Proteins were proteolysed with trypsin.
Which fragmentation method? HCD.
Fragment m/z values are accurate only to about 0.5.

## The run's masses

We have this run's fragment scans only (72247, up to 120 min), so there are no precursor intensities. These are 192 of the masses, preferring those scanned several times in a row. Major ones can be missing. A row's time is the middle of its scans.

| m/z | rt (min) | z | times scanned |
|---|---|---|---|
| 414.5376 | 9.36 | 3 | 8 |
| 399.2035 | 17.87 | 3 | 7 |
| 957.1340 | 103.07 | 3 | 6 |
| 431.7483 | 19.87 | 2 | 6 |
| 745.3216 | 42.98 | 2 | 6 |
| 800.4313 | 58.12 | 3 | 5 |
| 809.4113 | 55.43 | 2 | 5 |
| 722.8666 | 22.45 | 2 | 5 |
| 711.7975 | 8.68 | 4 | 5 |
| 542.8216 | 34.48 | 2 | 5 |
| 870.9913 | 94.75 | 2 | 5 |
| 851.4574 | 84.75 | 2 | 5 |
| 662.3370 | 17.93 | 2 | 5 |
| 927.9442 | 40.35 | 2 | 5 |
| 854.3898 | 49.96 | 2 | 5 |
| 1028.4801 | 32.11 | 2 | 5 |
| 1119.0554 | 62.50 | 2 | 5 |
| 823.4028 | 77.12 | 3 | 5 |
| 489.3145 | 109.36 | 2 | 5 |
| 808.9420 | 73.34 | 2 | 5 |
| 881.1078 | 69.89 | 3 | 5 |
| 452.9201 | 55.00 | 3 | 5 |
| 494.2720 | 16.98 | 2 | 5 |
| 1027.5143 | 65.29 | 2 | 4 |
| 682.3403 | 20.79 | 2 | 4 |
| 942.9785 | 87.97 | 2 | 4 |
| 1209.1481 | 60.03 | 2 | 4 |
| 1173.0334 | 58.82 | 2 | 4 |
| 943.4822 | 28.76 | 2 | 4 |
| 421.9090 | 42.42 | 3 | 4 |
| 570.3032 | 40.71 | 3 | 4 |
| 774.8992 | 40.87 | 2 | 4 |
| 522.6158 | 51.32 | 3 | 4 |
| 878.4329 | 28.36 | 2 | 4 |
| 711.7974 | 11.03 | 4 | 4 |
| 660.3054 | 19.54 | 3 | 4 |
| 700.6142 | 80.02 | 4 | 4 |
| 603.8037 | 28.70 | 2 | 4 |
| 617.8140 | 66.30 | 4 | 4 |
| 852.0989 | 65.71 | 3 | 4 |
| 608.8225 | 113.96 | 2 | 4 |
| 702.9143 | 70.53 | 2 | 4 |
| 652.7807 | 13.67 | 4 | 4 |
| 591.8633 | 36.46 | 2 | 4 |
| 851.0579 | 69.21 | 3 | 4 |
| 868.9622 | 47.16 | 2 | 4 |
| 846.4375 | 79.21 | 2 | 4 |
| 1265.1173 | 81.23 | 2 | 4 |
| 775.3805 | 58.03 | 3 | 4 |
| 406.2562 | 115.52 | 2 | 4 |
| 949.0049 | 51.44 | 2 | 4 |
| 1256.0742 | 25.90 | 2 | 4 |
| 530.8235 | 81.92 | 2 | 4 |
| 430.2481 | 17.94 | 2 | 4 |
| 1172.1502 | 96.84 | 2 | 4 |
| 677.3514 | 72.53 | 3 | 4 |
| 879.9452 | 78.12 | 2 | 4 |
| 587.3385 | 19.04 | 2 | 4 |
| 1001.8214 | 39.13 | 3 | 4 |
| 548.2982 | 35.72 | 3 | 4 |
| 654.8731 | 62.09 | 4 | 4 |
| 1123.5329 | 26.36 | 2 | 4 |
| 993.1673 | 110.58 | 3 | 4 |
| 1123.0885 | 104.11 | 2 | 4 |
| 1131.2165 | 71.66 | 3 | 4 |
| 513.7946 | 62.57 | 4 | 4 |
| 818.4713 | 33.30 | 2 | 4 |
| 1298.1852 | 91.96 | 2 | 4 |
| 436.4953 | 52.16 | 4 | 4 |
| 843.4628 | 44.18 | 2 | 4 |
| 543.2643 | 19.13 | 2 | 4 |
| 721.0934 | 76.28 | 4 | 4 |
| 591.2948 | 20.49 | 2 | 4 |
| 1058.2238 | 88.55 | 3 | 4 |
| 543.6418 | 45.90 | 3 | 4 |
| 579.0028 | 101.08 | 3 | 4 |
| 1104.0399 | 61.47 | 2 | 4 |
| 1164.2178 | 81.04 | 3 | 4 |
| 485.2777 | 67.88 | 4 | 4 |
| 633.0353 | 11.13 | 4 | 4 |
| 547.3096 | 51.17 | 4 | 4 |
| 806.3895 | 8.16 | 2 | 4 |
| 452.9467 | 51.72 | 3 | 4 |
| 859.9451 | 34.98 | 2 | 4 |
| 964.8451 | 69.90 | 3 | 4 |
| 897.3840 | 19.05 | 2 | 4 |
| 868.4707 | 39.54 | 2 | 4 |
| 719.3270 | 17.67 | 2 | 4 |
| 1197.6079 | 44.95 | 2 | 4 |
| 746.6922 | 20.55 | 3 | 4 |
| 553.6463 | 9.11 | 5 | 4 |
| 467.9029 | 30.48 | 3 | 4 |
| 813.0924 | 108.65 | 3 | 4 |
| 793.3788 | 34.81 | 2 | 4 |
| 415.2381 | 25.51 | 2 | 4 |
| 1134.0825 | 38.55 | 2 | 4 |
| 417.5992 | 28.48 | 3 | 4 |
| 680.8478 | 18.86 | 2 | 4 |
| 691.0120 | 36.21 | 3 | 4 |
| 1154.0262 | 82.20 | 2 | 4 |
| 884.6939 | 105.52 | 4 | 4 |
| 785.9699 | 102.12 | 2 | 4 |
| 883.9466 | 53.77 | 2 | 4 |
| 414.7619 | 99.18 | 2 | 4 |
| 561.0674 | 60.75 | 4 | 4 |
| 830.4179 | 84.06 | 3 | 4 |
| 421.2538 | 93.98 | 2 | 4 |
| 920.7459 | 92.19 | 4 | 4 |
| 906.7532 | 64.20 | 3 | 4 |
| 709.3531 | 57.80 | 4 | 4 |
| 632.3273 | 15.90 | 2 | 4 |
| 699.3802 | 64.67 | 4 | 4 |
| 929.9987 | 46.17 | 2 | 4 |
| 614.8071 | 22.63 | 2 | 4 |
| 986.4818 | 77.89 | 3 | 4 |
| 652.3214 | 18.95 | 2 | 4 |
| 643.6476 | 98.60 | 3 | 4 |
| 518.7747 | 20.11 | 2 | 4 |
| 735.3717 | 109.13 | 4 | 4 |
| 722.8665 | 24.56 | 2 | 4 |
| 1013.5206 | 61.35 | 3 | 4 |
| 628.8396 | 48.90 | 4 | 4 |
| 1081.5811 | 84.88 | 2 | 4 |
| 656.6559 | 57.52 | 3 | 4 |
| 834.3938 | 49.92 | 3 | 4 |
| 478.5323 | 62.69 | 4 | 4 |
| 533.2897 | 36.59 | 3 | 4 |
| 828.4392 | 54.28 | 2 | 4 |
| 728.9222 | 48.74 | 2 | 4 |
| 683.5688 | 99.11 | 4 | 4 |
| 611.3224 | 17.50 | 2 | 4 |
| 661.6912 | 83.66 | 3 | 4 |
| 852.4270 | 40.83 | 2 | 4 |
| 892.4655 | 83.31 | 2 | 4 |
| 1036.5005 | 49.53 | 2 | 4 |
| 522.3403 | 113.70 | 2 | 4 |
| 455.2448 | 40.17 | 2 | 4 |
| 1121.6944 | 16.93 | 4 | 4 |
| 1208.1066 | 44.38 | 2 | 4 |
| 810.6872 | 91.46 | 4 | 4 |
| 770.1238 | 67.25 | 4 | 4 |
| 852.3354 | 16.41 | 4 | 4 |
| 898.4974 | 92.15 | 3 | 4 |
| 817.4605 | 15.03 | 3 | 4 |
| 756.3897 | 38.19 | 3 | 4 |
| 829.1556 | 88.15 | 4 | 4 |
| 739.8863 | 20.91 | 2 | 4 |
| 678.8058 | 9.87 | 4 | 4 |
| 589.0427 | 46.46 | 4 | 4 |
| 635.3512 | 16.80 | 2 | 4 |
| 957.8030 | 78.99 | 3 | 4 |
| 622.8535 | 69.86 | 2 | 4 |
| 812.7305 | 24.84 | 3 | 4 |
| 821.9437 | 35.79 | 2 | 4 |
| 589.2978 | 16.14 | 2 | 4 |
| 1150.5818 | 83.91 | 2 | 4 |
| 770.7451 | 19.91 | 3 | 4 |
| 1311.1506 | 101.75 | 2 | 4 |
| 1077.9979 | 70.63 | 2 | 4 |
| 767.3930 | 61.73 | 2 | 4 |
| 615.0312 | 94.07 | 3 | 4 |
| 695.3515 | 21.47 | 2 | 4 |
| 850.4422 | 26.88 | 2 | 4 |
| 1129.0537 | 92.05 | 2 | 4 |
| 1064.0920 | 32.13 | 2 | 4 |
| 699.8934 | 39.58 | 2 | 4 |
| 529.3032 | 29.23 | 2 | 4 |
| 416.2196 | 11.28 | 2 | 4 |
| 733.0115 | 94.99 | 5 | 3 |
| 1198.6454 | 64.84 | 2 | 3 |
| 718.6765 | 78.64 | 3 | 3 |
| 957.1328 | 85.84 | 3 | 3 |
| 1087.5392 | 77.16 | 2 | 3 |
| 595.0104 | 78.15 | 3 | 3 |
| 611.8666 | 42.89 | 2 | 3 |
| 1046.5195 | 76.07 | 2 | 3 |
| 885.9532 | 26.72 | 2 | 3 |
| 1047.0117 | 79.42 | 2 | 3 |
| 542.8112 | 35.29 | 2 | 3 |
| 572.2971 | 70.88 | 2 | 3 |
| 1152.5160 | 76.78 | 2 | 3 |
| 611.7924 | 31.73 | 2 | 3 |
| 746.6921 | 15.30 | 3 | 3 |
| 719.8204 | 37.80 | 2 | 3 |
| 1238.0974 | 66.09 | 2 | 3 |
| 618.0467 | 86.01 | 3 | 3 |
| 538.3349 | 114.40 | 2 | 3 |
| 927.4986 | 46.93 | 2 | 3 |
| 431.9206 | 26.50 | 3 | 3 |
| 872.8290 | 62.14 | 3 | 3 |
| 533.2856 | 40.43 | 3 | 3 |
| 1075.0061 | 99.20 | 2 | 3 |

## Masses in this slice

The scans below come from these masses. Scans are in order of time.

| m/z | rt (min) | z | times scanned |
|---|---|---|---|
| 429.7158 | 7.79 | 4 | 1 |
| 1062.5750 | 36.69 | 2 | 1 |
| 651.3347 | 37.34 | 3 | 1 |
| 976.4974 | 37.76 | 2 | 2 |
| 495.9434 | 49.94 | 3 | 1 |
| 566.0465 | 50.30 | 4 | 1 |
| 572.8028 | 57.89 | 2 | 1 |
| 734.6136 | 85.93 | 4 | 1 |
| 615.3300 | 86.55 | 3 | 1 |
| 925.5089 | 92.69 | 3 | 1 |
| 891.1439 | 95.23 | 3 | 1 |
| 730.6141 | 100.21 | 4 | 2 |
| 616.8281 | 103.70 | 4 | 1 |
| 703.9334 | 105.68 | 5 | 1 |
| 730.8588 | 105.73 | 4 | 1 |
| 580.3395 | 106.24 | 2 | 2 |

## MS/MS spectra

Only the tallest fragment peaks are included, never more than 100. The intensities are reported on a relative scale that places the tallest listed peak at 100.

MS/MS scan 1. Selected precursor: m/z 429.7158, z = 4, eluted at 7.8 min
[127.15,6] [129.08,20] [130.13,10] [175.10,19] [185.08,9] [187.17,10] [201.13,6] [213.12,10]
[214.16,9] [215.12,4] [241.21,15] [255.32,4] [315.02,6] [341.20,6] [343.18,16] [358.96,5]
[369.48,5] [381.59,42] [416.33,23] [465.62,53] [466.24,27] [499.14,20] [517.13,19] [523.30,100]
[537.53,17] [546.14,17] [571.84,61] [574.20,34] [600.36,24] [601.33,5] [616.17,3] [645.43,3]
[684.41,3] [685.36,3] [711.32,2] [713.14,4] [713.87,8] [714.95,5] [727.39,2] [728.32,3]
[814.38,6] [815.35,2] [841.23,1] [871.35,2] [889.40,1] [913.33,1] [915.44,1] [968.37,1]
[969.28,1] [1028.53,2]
Fragment assignments:
129.08	a1
175.10	y1
343.18	b3
381.59	y10 3+
416.33	y7 2+
465.62	y8 2+
499.14	b5-H2O
517.13	b5
523.30	y9 2+
571.84	y10 2+
574.20	b6
600.36	y11 2+
727.39	y6-NH3
814.38	y7-NH3
815.35	y7-NH3 M+1
Plausible peptides: {"RGESSGPDVSREGVQR": 0.99}

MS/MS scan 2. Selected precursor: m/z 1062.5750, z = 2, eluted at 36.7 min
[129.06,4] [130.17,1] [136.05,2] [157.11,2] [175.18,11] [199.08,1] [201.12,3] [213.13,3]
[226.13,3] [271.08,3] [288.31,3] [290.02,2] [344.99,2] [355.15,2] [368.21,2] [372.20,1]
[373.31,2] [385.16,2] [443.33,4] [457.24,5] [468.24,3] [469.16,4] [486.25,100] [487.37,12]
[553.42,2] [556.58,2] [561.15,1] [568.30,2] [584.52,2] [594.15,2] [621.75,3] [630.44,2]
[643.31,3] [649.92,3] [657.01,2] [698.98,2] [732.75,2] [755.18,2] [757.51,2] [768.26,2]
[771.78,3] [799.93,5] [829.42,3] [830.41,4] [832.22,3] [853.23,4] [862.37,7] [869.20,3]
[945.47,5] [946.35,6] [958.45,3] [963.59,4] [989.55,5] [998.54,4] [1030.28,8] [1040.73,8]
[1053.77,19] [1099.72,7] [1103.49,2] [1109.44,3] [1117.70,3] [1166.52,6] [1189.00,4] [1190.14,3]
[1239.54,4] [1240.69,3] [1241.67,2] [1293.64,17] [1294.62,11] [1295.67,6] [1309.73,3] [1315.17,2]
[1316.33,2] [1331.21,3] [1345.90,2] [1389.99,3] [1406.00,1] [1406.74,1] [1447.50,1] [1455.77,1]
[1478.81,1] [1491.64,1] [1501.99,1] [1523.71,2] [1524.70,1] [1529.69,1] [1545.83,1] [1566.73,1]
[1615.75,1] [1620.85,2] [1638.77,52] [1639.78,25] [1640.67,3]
Fragment assignments:
175.18	y1
201.12	b2
271.08	y2-NH3
288.31	y2
468.24	y4-H2O
469.16	y4-NH3
486.25	y4
487.37	y4 M+1
862.37	y16 2+
958.45	b9
998.54	b10-NH3
1053.77	p-H2O 2+
1109.44	y10
1166.52	y11
1638.77	b16
1639.78	b16 M+1
Plausible peptides: {"LSAETQATRGPVLQADPTLR": 0.99}

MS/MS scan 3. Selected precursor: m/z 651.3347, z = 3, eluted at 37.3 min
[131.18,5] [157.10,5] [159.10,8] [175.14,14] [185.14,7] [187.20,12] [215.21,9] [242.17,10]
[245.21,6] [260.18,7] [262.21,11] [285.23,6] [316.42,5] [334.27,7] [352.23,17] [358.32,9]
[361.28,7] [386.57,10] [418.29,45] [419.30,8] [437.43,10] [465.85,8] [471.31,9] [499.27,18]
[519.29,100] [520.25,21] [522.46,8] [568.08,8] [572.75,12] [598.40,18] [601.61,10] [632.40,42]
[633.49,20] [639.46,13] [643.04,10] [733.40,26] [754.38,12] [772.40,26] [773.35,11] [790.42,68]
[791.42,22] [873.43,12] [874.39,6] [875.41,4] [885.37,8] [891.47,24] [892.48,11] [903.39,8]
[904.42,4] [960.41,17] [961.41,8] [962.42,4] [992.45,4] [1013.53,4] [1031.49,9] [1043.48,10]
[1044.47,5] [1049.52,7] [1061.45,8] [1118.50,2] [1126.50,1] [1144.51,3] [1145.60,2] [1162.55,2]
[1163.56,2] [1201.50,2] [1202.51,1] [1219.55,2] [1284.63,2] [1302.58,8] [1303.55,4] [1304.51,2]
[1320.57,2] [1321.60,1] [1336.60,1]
Fragment assignments:
157.10	y1-H2O
175.14	y1
187.20	a2
215.21	b2
245.21	y2-NH3
260.18	y5 2+
262.21	y2
352.23	b3
361.28	y3
418.29	y4
419.30	y4 M+1
437.43	y9-H2O 2+
471.31	a4
499.27	b4
519.29	y5
520.25	y5 M+1
522.46	b10-H2O 2+
572.75	b11-H2O 2+
598.40	b5
632.40	y6
633.49	y6 M+1
733.40	y7
754.38	b7-H2O
772.40	b7
773.35	b7 M+1
790.42	y8
791.42	y8 M+1
885.37	b8-H2O
891.47	y9
892.48	y9 M+1
903.39	b8
904.42	b8 M+1
960.41	b9
961.41	b9 M+1
992.45	y10
1043.48	b10-H2O
1044.47	b10-H2O M+1
1049.52	y11
1061.45	b10
1144.51	b11-H2O
1145.60	b11-H2O M+1
1162.55	b11
1163.56	b11 M+1
1219.55	b12
1302.58	b13-H2O
1303.55	b13-H2O M+1
1320.57	b13
1321.60	b13 M+1
Plausible peptides: {"ITHFVSSMGTTGTITGVSR": 0.99}

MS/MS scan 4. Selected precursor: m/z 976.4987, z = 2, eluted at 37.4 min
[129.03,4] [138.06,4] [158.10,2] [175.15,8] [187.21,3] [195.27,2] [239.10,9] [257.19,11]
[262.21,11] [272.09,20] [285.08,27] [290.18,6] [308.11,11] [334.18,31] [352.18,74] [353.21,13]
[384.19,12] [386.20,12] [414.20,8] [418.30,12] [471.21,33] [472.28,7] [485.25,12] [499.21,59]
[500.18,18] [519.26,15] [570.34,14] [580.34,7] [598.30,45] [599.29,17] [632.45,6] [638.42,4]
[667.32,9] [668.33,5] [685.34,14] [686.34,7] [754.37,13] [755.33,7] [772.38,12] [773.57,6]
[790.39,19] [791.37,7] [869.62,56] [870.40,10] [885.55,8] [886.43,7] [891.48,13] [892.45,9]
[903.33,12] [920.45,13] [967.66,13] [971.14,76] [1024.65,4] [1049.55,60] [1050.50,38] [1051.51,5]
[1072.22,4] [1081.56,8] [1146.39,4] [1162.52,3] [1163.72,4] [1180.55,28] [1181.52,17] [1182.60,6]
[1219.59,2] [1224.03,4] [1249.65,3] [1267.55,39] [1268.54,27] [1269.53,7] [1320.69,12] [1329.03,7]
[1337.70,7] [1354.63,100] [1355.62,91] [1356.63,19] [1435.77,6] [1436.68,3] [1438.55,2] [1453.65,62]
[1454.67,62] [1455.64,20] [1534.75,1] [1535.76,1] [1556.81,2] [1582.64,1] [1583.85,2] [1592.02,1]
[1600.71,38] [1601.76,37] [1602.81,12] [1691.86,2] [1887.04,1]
The same neutral mass as scan 3, at another charge and at about the same time. Recurring here: that scan's y1, y2, y4, y5, y6, y8, y9 and y11.
Fragment assignments:
158.10	y1-NH3
175.15	y1
187.21	a2
262.21	y2
334.18	b3-H2O
352.18	b3
353.21	b3 M+1
418.30	y4
471.21	a4
499.21	b4
500.18	b4 M+1
519.26	y5
570.34	a5
580.34	b5-H2O
598.30	b5
599.29	b5 M+1
632.45	y6
667.32	b6-H2O
685.34	b6
686.34	b6 M+1
754.37	b7-H2O
772.38	b7
773.57	b7 M+1
790.39	y8
791.37	y8 M+1
869.62	y17 2+
885.55	b8-H2O
891.48	y9
892.45	y9 M+1
903.33	b8
920.45	y18 2+
967.66	p-H2O 2+
1049.55	y11
1050.50	y11 M+1
1180.55	y12
1181.52	y12 M+1
1219.59	b12
1249.65	y13-H2O
1267.55	y13
1268.54	y13 M+1
1320.69	b13
1337.70	y14-NH3
1354.63	y14
1355.62	y14 M+1
1435.77	y15-H2O
1453.65	y15
1454.67	y15 M+1
1534.75	b15
1535.76	b15 M+1
1600.71	y16
1601.76	y16 M+1
Plausible peptides: {"ITHFVSSMGTTGTITGVSR": 0.99}

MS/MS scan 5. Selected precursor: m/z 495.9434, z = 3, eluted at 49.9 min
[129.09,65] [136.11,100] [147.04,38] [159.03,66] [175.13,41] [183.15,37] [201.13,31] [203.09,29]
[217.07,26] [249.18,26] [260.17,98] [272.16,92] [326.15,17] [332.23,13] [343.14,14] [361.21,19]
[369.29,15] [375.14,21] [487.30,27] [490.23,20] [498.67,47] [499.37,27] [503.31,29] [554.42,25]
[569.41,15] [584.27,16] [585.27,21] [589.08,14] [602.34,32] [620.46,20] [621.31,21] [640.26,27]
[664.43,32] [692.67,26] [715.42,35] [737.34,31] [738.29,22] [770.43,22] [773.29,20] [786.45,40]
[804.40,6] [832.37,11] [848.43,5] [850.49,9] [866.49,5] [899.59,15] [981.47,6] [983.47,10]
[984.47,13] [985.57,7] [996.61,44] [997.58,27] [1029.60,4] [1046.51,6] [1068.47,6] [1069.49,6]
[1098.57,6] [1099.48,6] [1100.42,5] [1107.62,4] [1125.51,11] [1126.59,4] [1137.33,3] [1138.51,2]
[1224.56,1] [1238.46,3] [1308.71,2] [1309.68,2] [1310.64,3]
Fragment assignments:
129.09	y1-H2O
147.04	y1
159.03	b2
260.17	y2
343.14	b4-H2O
361.21	b4
375.14	y3
498.67	y9 2+
503.31	y4
554.42	y10-H2O 2+
584.27	y5-H2O
585.27	y5-NH3
602.34	y5
621.31	y11 2+
664.43	y12 2+
692.67	y13 2+
715.42	y6
786.45	y7
866.49	b9-H2O
899.59	y8
983.47	b10
996.61	y9
997.58	y9 M+1
1107.62	y10-H2O
1125.51	y10
1126.59	y10 M+1
1309.68	y12-H2O
1310.64	y12-NH3
Plausible peptides: {"TGSDEPLALVKDLK": 0.99}

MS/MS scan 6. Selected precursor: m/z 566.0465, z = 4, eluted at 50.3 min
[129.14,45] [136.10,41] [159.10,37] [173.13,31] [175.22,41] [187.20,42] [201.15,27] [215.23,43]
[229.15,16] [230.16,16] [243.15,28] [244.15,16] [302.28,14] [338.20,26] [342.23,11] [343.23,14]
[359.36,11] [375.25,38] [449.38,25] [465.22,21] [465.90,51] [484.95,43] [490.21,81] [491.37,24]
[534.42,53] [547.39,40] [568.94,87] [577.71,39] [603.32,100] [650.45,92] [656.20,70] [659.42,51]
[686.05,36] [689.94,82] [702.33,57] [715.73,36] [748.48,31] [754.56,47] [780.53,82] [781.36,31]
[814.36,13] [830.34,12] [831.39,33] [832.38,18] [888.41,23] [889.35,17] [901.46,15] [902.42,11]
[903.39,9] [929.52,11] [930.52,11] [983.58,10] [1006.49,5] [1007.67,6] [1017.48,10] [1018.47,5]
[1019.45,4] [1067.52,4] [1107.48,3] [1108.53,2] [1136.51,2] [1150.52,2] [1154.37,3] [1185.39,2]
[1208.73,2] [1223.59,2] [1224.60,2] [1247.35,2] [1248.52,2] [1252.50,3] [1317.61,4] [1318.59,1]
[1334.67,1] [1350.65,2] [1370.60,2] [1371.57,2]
Fragment assignments:
136.10	Y immonium
175.22	y1
302.28	y5 2+
375.25	y3
449.38	b8 2+
484.95	b9 2+
490.21	y4
491.37	y4 M+1
534.42	b10 2+
568.94	b11-H2O 2+
577.71	b11 2+
603.32	y5
650.45	b12-H2O 2+
659.42	b12 2+
702.33	y6
715.73	b13 2+
780.53	b14 2+
814.36	y7-NH3
830.34	b15 2+
831.39	y7
832.38	y7 M+1
1017.48	y18 2+
1067.52	b10
1107.48	y9
1108.53	y9 M+1
1317.61	b12
1318.59	b12 M+1
Plausible peptides: {"ARALYQHGAVSYLEVLDAER": 0.85, "ARALYQHGAVSYIEVLDAER": 0.10}
The sequence fits with Ile and with Leu.

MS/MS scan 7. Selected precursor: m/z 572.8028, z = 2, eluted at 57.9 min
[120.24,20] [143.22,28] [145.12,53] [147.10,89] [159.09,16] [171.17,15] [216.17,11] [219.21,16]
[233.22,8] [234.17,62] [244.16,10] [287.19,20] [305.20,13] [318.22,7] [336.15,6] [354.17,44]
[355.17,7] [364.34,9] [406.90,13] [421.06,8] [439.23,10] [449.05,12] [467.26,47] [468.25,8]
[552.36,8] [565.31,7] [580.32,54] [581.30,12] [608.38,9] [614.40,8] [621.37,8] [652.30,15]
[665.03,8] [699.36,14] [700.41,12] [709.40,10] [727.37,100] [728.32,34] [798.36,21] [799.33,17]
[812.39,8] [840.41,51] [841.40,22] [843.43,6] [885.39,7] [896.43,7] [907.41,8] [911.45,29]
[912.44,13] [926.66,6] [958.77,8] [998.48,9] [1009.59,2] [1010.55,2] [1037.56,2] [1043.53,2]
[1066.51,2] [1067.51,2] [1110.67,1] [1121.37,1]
Fragment assignments:
120.24	F immonium
147.10	y2
216.17	y3-H2O
234.17	y3
287.19	y4-H2O
305.20	y4
336.15	b3-H2O
354.17	b3
355.17	b3 M+1
364.34	b6 2+
439.23	a4
467.26	b4
468.25	b4 M+1
552.36	a5
565.31	y6
580.32	b5
581.30	b5 M+1
699.36	a6
709.40	b6-H2O
727.37	b6
728.32	b6 M+1
840.41	b7
841.40	b7 M+1
911.45	b8
912.44	b8 M+1
998.48	b9
1037.56	b10-H2O
1043.53	y10
Plausible peptides: {"TDHILFIASGA": 0.99}

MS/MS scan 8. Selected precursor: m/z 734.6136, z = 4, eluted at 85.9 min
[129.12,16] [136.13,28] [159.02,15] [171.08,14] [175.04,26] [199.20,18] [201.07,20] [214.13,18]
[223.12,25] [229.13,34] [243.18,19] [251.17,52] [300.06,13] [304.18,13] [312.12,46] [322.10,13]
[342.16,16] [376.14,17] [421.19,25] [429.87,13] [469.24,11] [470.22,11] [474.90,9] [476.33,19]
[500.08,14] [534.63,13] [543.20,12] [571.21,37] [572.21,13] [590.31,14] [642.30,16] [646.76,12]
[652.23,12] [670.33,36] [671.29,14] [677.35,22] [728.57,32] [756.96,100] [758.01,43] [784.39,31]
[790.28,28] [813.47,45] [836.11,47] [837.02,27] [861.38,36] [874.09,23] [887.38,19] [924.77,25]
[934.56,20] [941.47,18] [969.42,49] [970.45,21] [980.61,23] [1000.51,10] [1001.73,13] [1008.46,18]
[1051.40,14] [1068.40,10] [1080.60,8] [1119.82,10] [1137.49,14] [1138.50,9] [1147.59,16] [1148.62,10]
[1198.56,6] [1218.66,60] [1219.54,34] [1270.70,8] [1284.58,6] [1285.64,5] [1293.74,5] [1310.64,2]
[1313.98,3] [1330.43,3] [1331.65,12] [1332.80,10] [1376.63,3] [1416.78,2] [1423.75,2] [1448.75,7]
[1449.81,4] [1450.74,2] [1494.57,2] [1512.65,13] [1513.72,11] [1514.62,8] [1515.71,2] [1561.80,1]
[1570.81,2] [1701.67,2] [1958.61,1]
Fragment assignments:
136.13	Y immonium
175.04	y1
214.13	y3 2+
312.12	y2
421.19	b8 2+
500.08	b4
534.63	b10 2+
543.20	a5
571.21	b5
590.31	y4
642.30	a6
646.76	b12-H2O 2+
652.23	b6-H2O
670.33	b6
671.29	b6 M+1
677.35	y5
756.96	y12 2+
784.39	b7
790.28	y6
813.47	y13 2+
861.38	y7
934.56	y15 2+
941.47	a9
969.42	b9
970.45	b9 M+1
1051.40	b10-NH3
1068.40	b10
1137.49	y9
1138.50	y9 M+1
1218.66	y21 2+
1284.58	y10
1285.64	y10 M+1
1310.64	b12
1423.75	b13
1512.65	y12
1513.72	y12 M+1
Plausible peptides: {"DRPMAVNGQVEILPMM[Oxidation]YLALSYDHR": 0.90, "DRPMAVNGQVEILPM[Oxidation]MYLALSYDHR": 0.05}
The site of the modification is ambiguous.

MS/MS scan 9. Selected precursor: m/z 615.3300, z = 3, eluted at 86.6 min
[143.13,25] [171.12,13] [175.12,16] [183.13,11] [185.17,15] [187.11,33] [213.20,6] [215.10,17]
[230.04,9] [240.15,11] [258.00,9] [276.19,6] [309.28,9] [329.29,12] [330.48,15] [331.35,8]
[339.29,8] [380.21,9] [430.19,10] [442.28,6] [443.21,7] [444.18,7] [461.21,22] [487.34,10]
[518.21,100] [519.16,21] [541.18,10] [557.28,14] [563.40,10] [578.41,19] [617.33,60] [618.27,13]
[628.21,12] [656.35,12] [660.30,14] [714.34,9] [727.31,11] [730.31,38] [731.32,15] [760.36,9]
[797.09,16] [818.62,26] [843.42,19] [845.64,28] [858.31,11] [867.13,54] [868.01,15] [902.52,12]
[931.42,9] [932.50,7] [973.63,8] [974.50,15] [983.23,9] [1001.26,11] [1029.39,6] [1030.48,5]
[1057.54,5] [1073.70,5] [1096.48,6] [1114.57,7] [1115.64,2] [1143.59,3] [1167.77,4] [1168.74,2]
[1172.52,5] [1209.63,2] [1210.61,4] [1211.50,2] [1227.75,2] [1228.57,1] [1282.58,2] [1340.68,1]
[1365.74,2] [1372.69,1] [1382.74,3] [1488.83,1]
Fragment assignments:
143.13	a2
171.12	b2
175.12	y1
230.04	a3
240.15	b3-H2O
276.19	y2
309.28	y6 2+
461.21	y4
518.21	y5
519.16	y5 M+1
541.18	b6-H2O
617.33	y6
618.27	y6 M+1
730.31	y7
731.32	y7 M+1
843.42	y8
902.52	b9
1057.54	y10
1096.48	b11-H2O
1114.57	b11
1115.64	b11 M+1
1172.52	y11
1209.63	b12-H2O
1227.75	b12
1228.57	b12 M+1
1365.74	b14-H2O
1382.74	y13-H2O
Plausible peptides: {"GLSVSDIDDVILVGGQTR": 0.99}

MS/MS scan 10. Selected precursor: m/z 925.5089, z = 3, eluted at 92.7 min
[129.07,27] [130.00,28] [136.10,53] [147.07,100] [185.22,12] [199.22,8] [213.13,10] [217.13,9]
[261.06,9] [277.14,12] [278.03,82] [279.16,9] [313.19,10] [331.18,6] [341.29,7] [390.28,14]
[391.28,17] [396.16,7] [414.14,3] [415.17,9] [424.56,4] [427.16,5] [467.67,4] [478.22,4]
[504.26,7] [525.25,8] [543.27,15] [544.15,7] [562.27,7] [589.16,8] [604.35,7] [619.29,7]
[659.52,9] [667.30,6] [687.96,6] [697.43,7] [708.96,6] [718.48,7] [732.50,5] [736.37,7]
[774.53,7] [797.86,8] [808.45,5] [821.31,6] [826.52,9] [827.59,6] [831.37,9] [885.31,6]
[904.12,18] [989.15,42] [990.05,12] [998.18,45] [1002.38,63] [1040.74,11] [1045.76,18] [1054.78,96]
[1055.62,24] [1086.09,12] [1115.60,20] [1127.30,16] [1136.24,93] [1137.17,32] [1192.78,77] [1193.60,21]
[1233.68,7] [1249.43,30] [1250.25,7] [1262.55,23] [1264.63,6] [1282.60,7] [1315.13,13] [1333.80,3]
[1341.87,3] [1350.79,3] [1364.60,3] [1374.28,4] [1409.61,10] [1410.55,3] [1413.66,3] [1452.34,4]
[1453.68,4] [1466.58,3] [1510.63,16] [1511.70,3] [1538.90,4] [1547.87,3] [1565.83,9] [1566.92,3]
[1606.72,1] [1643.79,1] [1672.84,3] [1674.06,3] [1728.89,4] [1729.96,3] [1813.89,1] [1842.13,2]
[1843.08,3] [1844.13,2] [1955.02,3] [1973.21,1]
Fragment assignments:
129.07	y1-H2O
130.00	y1-NH3
136.10	Y immonium
147.07	y1
185.22	a2
213.13	b2
261.06	y2-NH3
278.03	y2
391.28	y3
415.17	b4
504.26	y4
525.25	b5-H2O
543.27	b5
544.15	b5 M+1
619.29	b12 2+
667.30	y5
808.45	b8-H2O
826.52	b8 or y14 2+
904.12	b17 2+
989.15	b19-H2O 2+
998.18	b19 2+
1045.76	b20-H2O 2+
1054.78	b20 2+
1127.30	b21-H2O 2+
1136.24	b21 2+
1192.78	b22 2+
1249.43	b23 2+
1315.13	b24 2+
1333.80	b13-NH3
1350.79	b13
Plausible peptides: {"VLDSKPSVLALNIQRGDSTIYLLMQ": 0.99}

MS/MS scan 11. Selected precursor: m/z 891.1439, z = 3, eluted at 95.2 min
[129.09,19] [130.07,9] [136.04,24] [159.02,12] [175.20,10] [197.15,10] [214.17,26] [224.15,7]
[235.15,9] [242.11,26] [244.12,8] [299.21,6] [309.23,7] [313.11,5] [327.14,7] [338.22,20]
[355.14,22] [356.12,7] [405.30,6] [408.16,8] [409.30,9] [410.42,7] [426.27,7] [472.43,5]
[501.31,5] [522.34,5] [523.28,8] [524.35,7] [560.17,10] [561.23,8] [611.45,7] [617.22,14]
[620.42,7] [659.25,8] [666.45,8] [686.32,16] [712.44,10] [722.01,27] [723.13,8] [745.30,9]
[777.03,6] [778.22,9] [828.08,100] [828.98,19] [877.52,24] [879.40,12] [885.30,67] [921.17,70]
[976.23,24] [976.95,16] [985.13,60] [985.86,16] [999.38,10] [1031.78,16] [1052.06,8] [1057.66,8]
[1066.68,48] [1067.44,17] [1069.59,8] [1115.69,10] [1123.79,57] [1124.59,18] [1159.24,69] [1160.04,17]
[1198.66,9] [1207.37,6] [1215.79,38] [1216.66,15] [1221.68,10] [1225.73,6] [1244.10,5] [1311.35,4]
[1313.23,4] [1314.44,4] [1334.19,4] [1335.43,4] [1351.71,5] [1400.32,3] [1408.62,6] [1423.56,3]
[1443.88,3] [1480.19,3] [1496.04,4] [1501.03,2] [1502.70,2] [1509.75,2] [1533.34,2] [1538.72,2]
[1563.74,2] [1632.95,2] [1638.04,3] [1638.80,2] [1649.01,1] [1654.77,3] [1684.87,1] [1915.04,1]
Fragment assignments:
136.04	Y immonium
175.20	y1
214.17	a2
224.15	b2-H2O
242.11	b2
309.23	y5 2+
327.14	a3
338.22	b3-NH3
355.14	b3
356.12	b3 M+1
408.16	b4-H2O
409.30	b4-NH3
426.27	b4
522.34	b5-H2O
523.28	b5-NH3
617.22	y5
686.32	b6-NH3
722.01	y13 2+
828.08	y15 2+
877.52	y16 2+
885.30	p-H2O 3+
921.17	y17 2+ or b17 2+
976.23	y18-H2O 2+
985.13	y18 2+
999.38	b9-H2O
1057.66	y19-H2O 2+
1066.68	y19 2+
1123.79	y20 2+
1159.24	y21 2+
1198.66	b22 2+ or y11-NH3
1215.79	y11 or y22 2+
1654.77	y15
Plausible peptides: {"QLLANYQSVPN[Deamidated]NLISAIVDANRTR": 0.55, "QLLANYQSVPNN[Deamidated]LISAIVDANRTR": 0.15}
The site of the modification is ambiguous.

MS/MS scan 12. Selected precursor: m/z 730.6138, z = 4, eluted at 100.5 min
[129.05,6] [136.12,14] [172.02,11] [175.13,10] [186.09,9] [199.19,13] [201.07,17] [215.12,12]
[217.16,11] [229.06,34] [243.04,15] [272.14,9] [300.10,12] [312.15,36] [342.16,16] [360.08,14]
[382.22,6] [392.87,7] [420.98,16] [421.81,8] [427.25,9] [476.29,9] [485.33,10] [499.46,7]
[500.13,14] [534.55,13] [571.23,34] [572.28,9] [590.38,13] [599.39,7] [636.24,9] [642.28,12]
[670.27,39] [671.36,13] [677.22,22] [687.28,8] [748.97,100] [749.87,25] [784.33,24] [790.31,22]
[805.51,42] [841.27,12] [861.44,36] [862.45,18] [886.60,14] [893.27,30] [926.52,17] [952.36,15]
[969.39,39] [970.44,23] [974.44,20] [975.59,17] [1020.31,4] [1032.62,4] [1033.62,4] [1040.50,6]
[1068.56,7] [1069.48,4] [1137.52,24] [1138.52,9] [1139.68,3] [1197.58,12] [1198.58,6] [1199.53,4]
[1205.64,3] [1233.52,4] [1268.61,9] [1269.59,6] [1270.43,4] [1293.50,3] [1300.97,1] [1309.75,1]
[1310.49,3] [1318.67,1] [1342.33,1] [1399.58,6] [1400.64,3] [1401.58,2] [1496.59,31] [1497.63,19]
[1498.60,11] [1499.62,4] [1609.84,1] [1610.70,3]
Against scan 8, this peptide measures about 16.00 Da lighter. The peaks in common include scan 8's b9, b12, y1, y2, y5, y6, y7 and y9. Moved by the same mass, divided by the ion's charge: that scan's y10 to 1268.61, y12 to 1496.59, y12 2+ to 748.97, y13 2+ to 805.51, y15 2+ to 926.52.
Fragment assignments:
136.12	Y immonium
175.13	y1
272.14	b2
312.15	y2
392.87	b7 2+
427.25	y3
485.33	b9 2+
500.13	b4
571.23	b5
572.28	b5 M+1
590.38	y4 or b11-H2O 2+
599.39	b11 2+
642.28	a6
670.27	b6
671.36	b6 M+1
677.22	y5
748.97	y12 2+
784.33	b7
790.31	y6
805.51	y13 2+
841.27	b8
861.44	y7
862.45	y7 M+1
926.52	y15 2+
952.36	b9-NH3
969.39	b9
970.44	b9 M+1
974.44	y8
1137.52	y9
1138.52	y9 M+1
1197.58	b11
1198.58	b11 M+1
1268.61	y10
1269.59	y10 M+1
1293.50	b12-NH3
1310.49	b12
1399.58	y11
1400.64	y11 M+1
1496.59	y12
1497.63	y12 M+1
1609.84	y13
Plausible peptides: {"DRPMAVNGQVEILPMMYLALSYDHR": 0.99}

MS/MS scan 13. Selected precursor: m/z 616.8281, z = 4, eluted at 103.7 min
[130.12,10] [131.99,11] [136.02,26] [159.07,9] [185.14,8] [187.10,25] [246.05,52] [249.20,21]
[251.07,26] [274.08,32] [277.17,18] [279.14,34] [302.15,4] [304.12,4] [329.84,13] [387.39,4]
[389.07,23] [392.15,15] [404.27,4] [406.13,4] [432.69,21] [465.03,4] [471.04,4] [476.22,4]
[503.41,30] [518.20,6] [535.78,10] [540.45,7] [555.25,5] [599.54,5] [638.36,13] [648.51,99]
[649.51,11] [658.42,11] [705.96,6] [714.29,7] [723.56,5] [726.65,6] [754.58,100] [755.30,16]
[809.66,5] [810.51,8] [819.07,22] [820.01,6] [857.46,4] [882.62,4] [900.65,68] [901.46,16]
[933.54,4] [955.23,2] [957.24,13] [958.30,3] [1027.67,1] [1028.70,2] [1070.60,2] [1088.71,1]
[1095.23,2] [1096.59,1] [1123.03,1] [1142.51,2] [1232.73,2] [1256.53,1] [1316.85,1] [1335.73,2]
Fragment assignments:
136.02	Y immonium
159.07	W immonium
246.05	a2
274.08	b2
279.14	y4 2+
329.84	y5 2+
387.39	y6 2+
389.07	b3
432.69	y11 3+
471.04	y12 3+
503.41	y13 3+
535.78	y9 2+
638.36	y16 3+
648.51	y11 2+
658.42	y5
705.96	y12 2+
754.58	y13 2+
755.30	y6-H2O
819.07	y14 2+
900.65	y15 2+
957.24	y16 2+ or b7
1070.60	y9
Plausible peptides: {"SWDYLYEPDPKALLDTLLRR": 0.99}

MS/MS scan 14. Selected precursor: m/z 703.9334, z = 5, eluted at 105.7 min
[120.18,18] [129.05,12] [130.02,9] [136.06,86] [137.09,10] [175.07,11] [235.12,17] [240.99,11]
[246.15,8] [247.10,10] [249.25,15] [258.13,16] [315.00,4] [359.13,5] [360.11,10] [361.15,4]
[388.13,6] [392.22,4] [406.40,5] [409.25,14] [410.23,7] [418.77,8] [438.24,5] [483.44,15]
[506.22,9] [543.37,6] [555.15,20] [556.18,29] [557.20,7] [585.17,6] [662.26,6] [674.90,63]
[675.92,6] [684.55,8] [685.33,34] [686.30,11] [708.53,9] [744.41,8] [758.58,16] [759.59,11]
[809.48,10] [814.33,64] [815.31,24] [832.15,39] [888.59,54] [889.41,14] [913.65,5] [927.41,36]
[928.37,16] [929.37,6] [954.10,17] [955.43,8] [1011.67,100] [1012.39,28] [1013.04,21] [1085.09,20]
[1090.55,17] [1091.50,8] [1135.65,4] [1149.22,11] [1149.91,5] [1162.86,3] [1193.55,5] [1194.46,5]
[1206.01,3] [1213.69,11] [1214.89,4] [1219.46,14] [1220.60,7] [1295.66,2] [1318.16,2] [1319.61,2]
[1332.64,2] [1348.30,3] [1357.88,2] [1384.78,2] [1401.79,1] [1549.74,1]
Fragment assignments:
120.18	F immonium
136.06	Y immonium
175.07	y1
246.15	y2
392.22	y3-NH3
409.25	y3
418.77	b8 2+
438.24	b4
483.44	b9 2+
506.22	b14 3+
555.15	b15 3+
556.18	y4
557.20	y4 M+1
674.90	b18 3+
685.33	y5
686.30	y5 M+1
758.58	b14 2+
809.48	b21 3+
814.33	y6
815.31	y6 M+1
832.15	b15 2+
888.59	b16 2+
927.41	y7
928.37	y7 M+1
954.10	b17 2+
1011.67	b18 2+
1085.09	b19 2+
1090.55	y8
1091.50	y8 M+1
1149.22	b20 2+
1193.55	b11
1213.69	b21 2+
1219.46	y9 or y19 2+
Plausible peptides: {"SGRHIGLDELDNHAFLMDFQEYLEEFYAR": 0.99}

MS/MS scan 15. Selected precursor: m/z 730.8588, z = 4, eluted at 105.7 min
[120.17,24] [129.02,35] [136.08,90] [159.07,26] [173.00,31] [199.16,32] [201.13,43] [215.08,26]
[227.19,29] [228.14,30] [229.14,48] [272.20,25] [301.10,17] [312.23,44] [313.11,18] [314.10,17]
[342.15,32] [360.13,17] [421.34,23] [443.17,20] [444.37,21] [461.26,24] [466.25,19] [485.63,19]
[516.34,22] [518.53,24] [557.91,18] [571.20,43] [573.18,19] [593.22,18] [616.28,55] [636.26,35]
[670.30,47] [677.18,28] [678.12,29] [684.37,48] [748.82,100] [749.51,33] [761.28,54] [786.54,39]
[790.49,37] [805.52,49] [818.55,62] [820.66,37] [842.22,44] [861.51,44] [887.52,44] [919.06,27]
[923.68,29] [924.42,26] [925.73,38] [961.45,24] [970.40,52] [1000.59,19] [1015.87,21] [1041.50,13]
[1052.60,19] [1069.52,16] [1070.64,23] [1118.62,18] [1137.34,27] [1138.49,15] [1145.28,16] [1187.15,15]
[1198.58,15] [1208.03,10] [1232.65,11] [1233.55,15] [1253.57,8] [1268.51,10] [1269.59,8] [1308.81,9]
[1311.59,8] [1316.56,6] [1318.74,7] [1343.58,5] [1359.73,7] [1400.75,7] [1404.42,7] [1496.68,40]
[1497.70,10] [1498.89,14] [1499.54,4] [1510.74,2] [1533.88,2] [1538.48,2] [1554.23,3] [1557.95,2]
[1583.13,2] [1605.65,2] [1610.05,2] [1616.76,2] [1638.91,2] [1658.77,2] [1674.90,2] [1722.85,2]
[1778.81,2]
Relative to scan 12, this peptide measures about 0.98 Da heavier. The peaks in common include that scan's y5, y6, y7, y9, y10, y12, y12 2+ and y13 2+.
Fragment assignments:
136.08	Y immonium
272.20	b2
312.23	y2
485.63	b9 2+
571.20	b5
573.18	y4-NH3
670.30	b6
677.18	y5
748.82	y12 2+
761.28	b14 2+
790.49	y6
805.52	y13 2+
842.22	b8
861.51	y7
970.40	b9
1041.50	a10
1052.60	b10-NH3
1069.52	b10
1137.34	y9
1138.49	y9 M+1
1198.58	b11
1268.51	y10
1269.59	y10 M+1
1311.59	b12
1496.68	y12
1497.70	y12 M+1
1722.85	y14
Plausible peptides: {"DRPMAVN[Deamidated]GQVEILPMMYLALSYDHR": 0.95}

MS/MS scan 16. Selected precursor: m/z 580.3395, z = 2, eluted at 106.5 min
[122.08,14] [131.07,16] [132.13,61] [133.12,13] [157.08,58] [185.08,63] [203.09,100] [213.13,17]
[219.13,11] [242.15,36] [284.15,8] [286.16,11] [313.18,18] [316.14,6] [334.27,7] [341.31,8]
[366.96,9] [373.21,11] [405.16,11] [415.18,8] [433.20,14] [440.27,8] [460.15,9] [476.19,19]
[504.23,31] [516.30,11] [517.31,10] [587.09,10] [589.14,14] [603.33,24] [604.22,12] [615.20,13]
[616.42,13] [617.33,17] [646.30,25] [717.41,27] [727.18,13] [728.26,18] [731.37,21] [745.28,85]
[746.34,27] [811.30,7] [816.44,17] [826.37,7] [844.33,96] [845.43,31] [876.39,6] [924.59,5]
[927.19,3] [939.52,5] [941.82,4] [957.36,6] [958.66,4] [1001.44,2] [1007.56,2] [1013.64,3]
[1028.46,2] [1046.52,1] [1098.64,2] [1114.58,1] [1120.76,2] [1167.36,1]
Fragment assignments:
132.13	y1
185.08	y2-H2O
203.09	y2
242.15	b2
313.18	b3
316.14	y3
415.18	y4
460.15	b4
589.14	b5
646.30	b6
728.26	b7-NH3
745.28	b7
746.34	b7 M+1
816.44	a8
826.37	b8-H2O
844.33	b8
845.43	b8 M+1
939.52	b9-H2O
1046.52	y10
Plausible peptides: {"LQAFEGVVIAI": 0.99}

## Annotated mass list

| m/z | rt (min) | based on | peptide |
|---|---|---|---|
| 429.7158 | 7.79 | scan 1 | RGESSGPDVSREGVQR |
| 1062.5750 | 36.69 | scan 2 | LSAETQATRGPVLQADPTLR |
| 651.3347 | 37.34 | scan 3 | ITHFVSSMGTTGTITGVSR |
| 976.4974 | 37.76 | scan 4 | ITHFVSSMGTTGTITGVSR |
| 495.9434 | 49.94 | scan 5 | TGSDEPLALVKDLK |
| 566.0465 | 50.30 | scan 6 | ARALYQHGAVSYLEVLDAER |
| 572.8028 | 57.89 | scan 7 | TDHILFIASGA |
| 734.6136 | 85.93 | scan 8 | DRPMAVNGQVEILPMM[Oxidation]YLALSYDHR (site uncertain) |
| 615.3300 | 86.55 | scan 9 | GLSVSDIDDVILVGGQTR |
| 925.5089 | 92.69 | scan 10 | VLDSKPSVLALNIQRGDSTIYLLMQ |
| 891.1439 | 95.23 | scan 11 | QLLANYQSVPN[Deamidated]NLISAIVDANRTR (uncertain) |
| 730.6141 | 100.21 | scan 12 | DRPMAVNGQVEILPMMYLALSYDHR |
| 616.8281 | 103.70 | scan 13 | SWDYLYEPDPKALLDTLLRR |
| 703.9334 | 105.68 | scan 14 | SGRHIGLDELDNHAFLMDFQEYLEEFYAR |
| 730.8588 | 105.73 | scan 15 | DRPMAVN[Deamidated]GQVEILPMMYLALSYDHR |
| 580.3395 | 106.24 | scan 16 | LQAFEGVVIAI |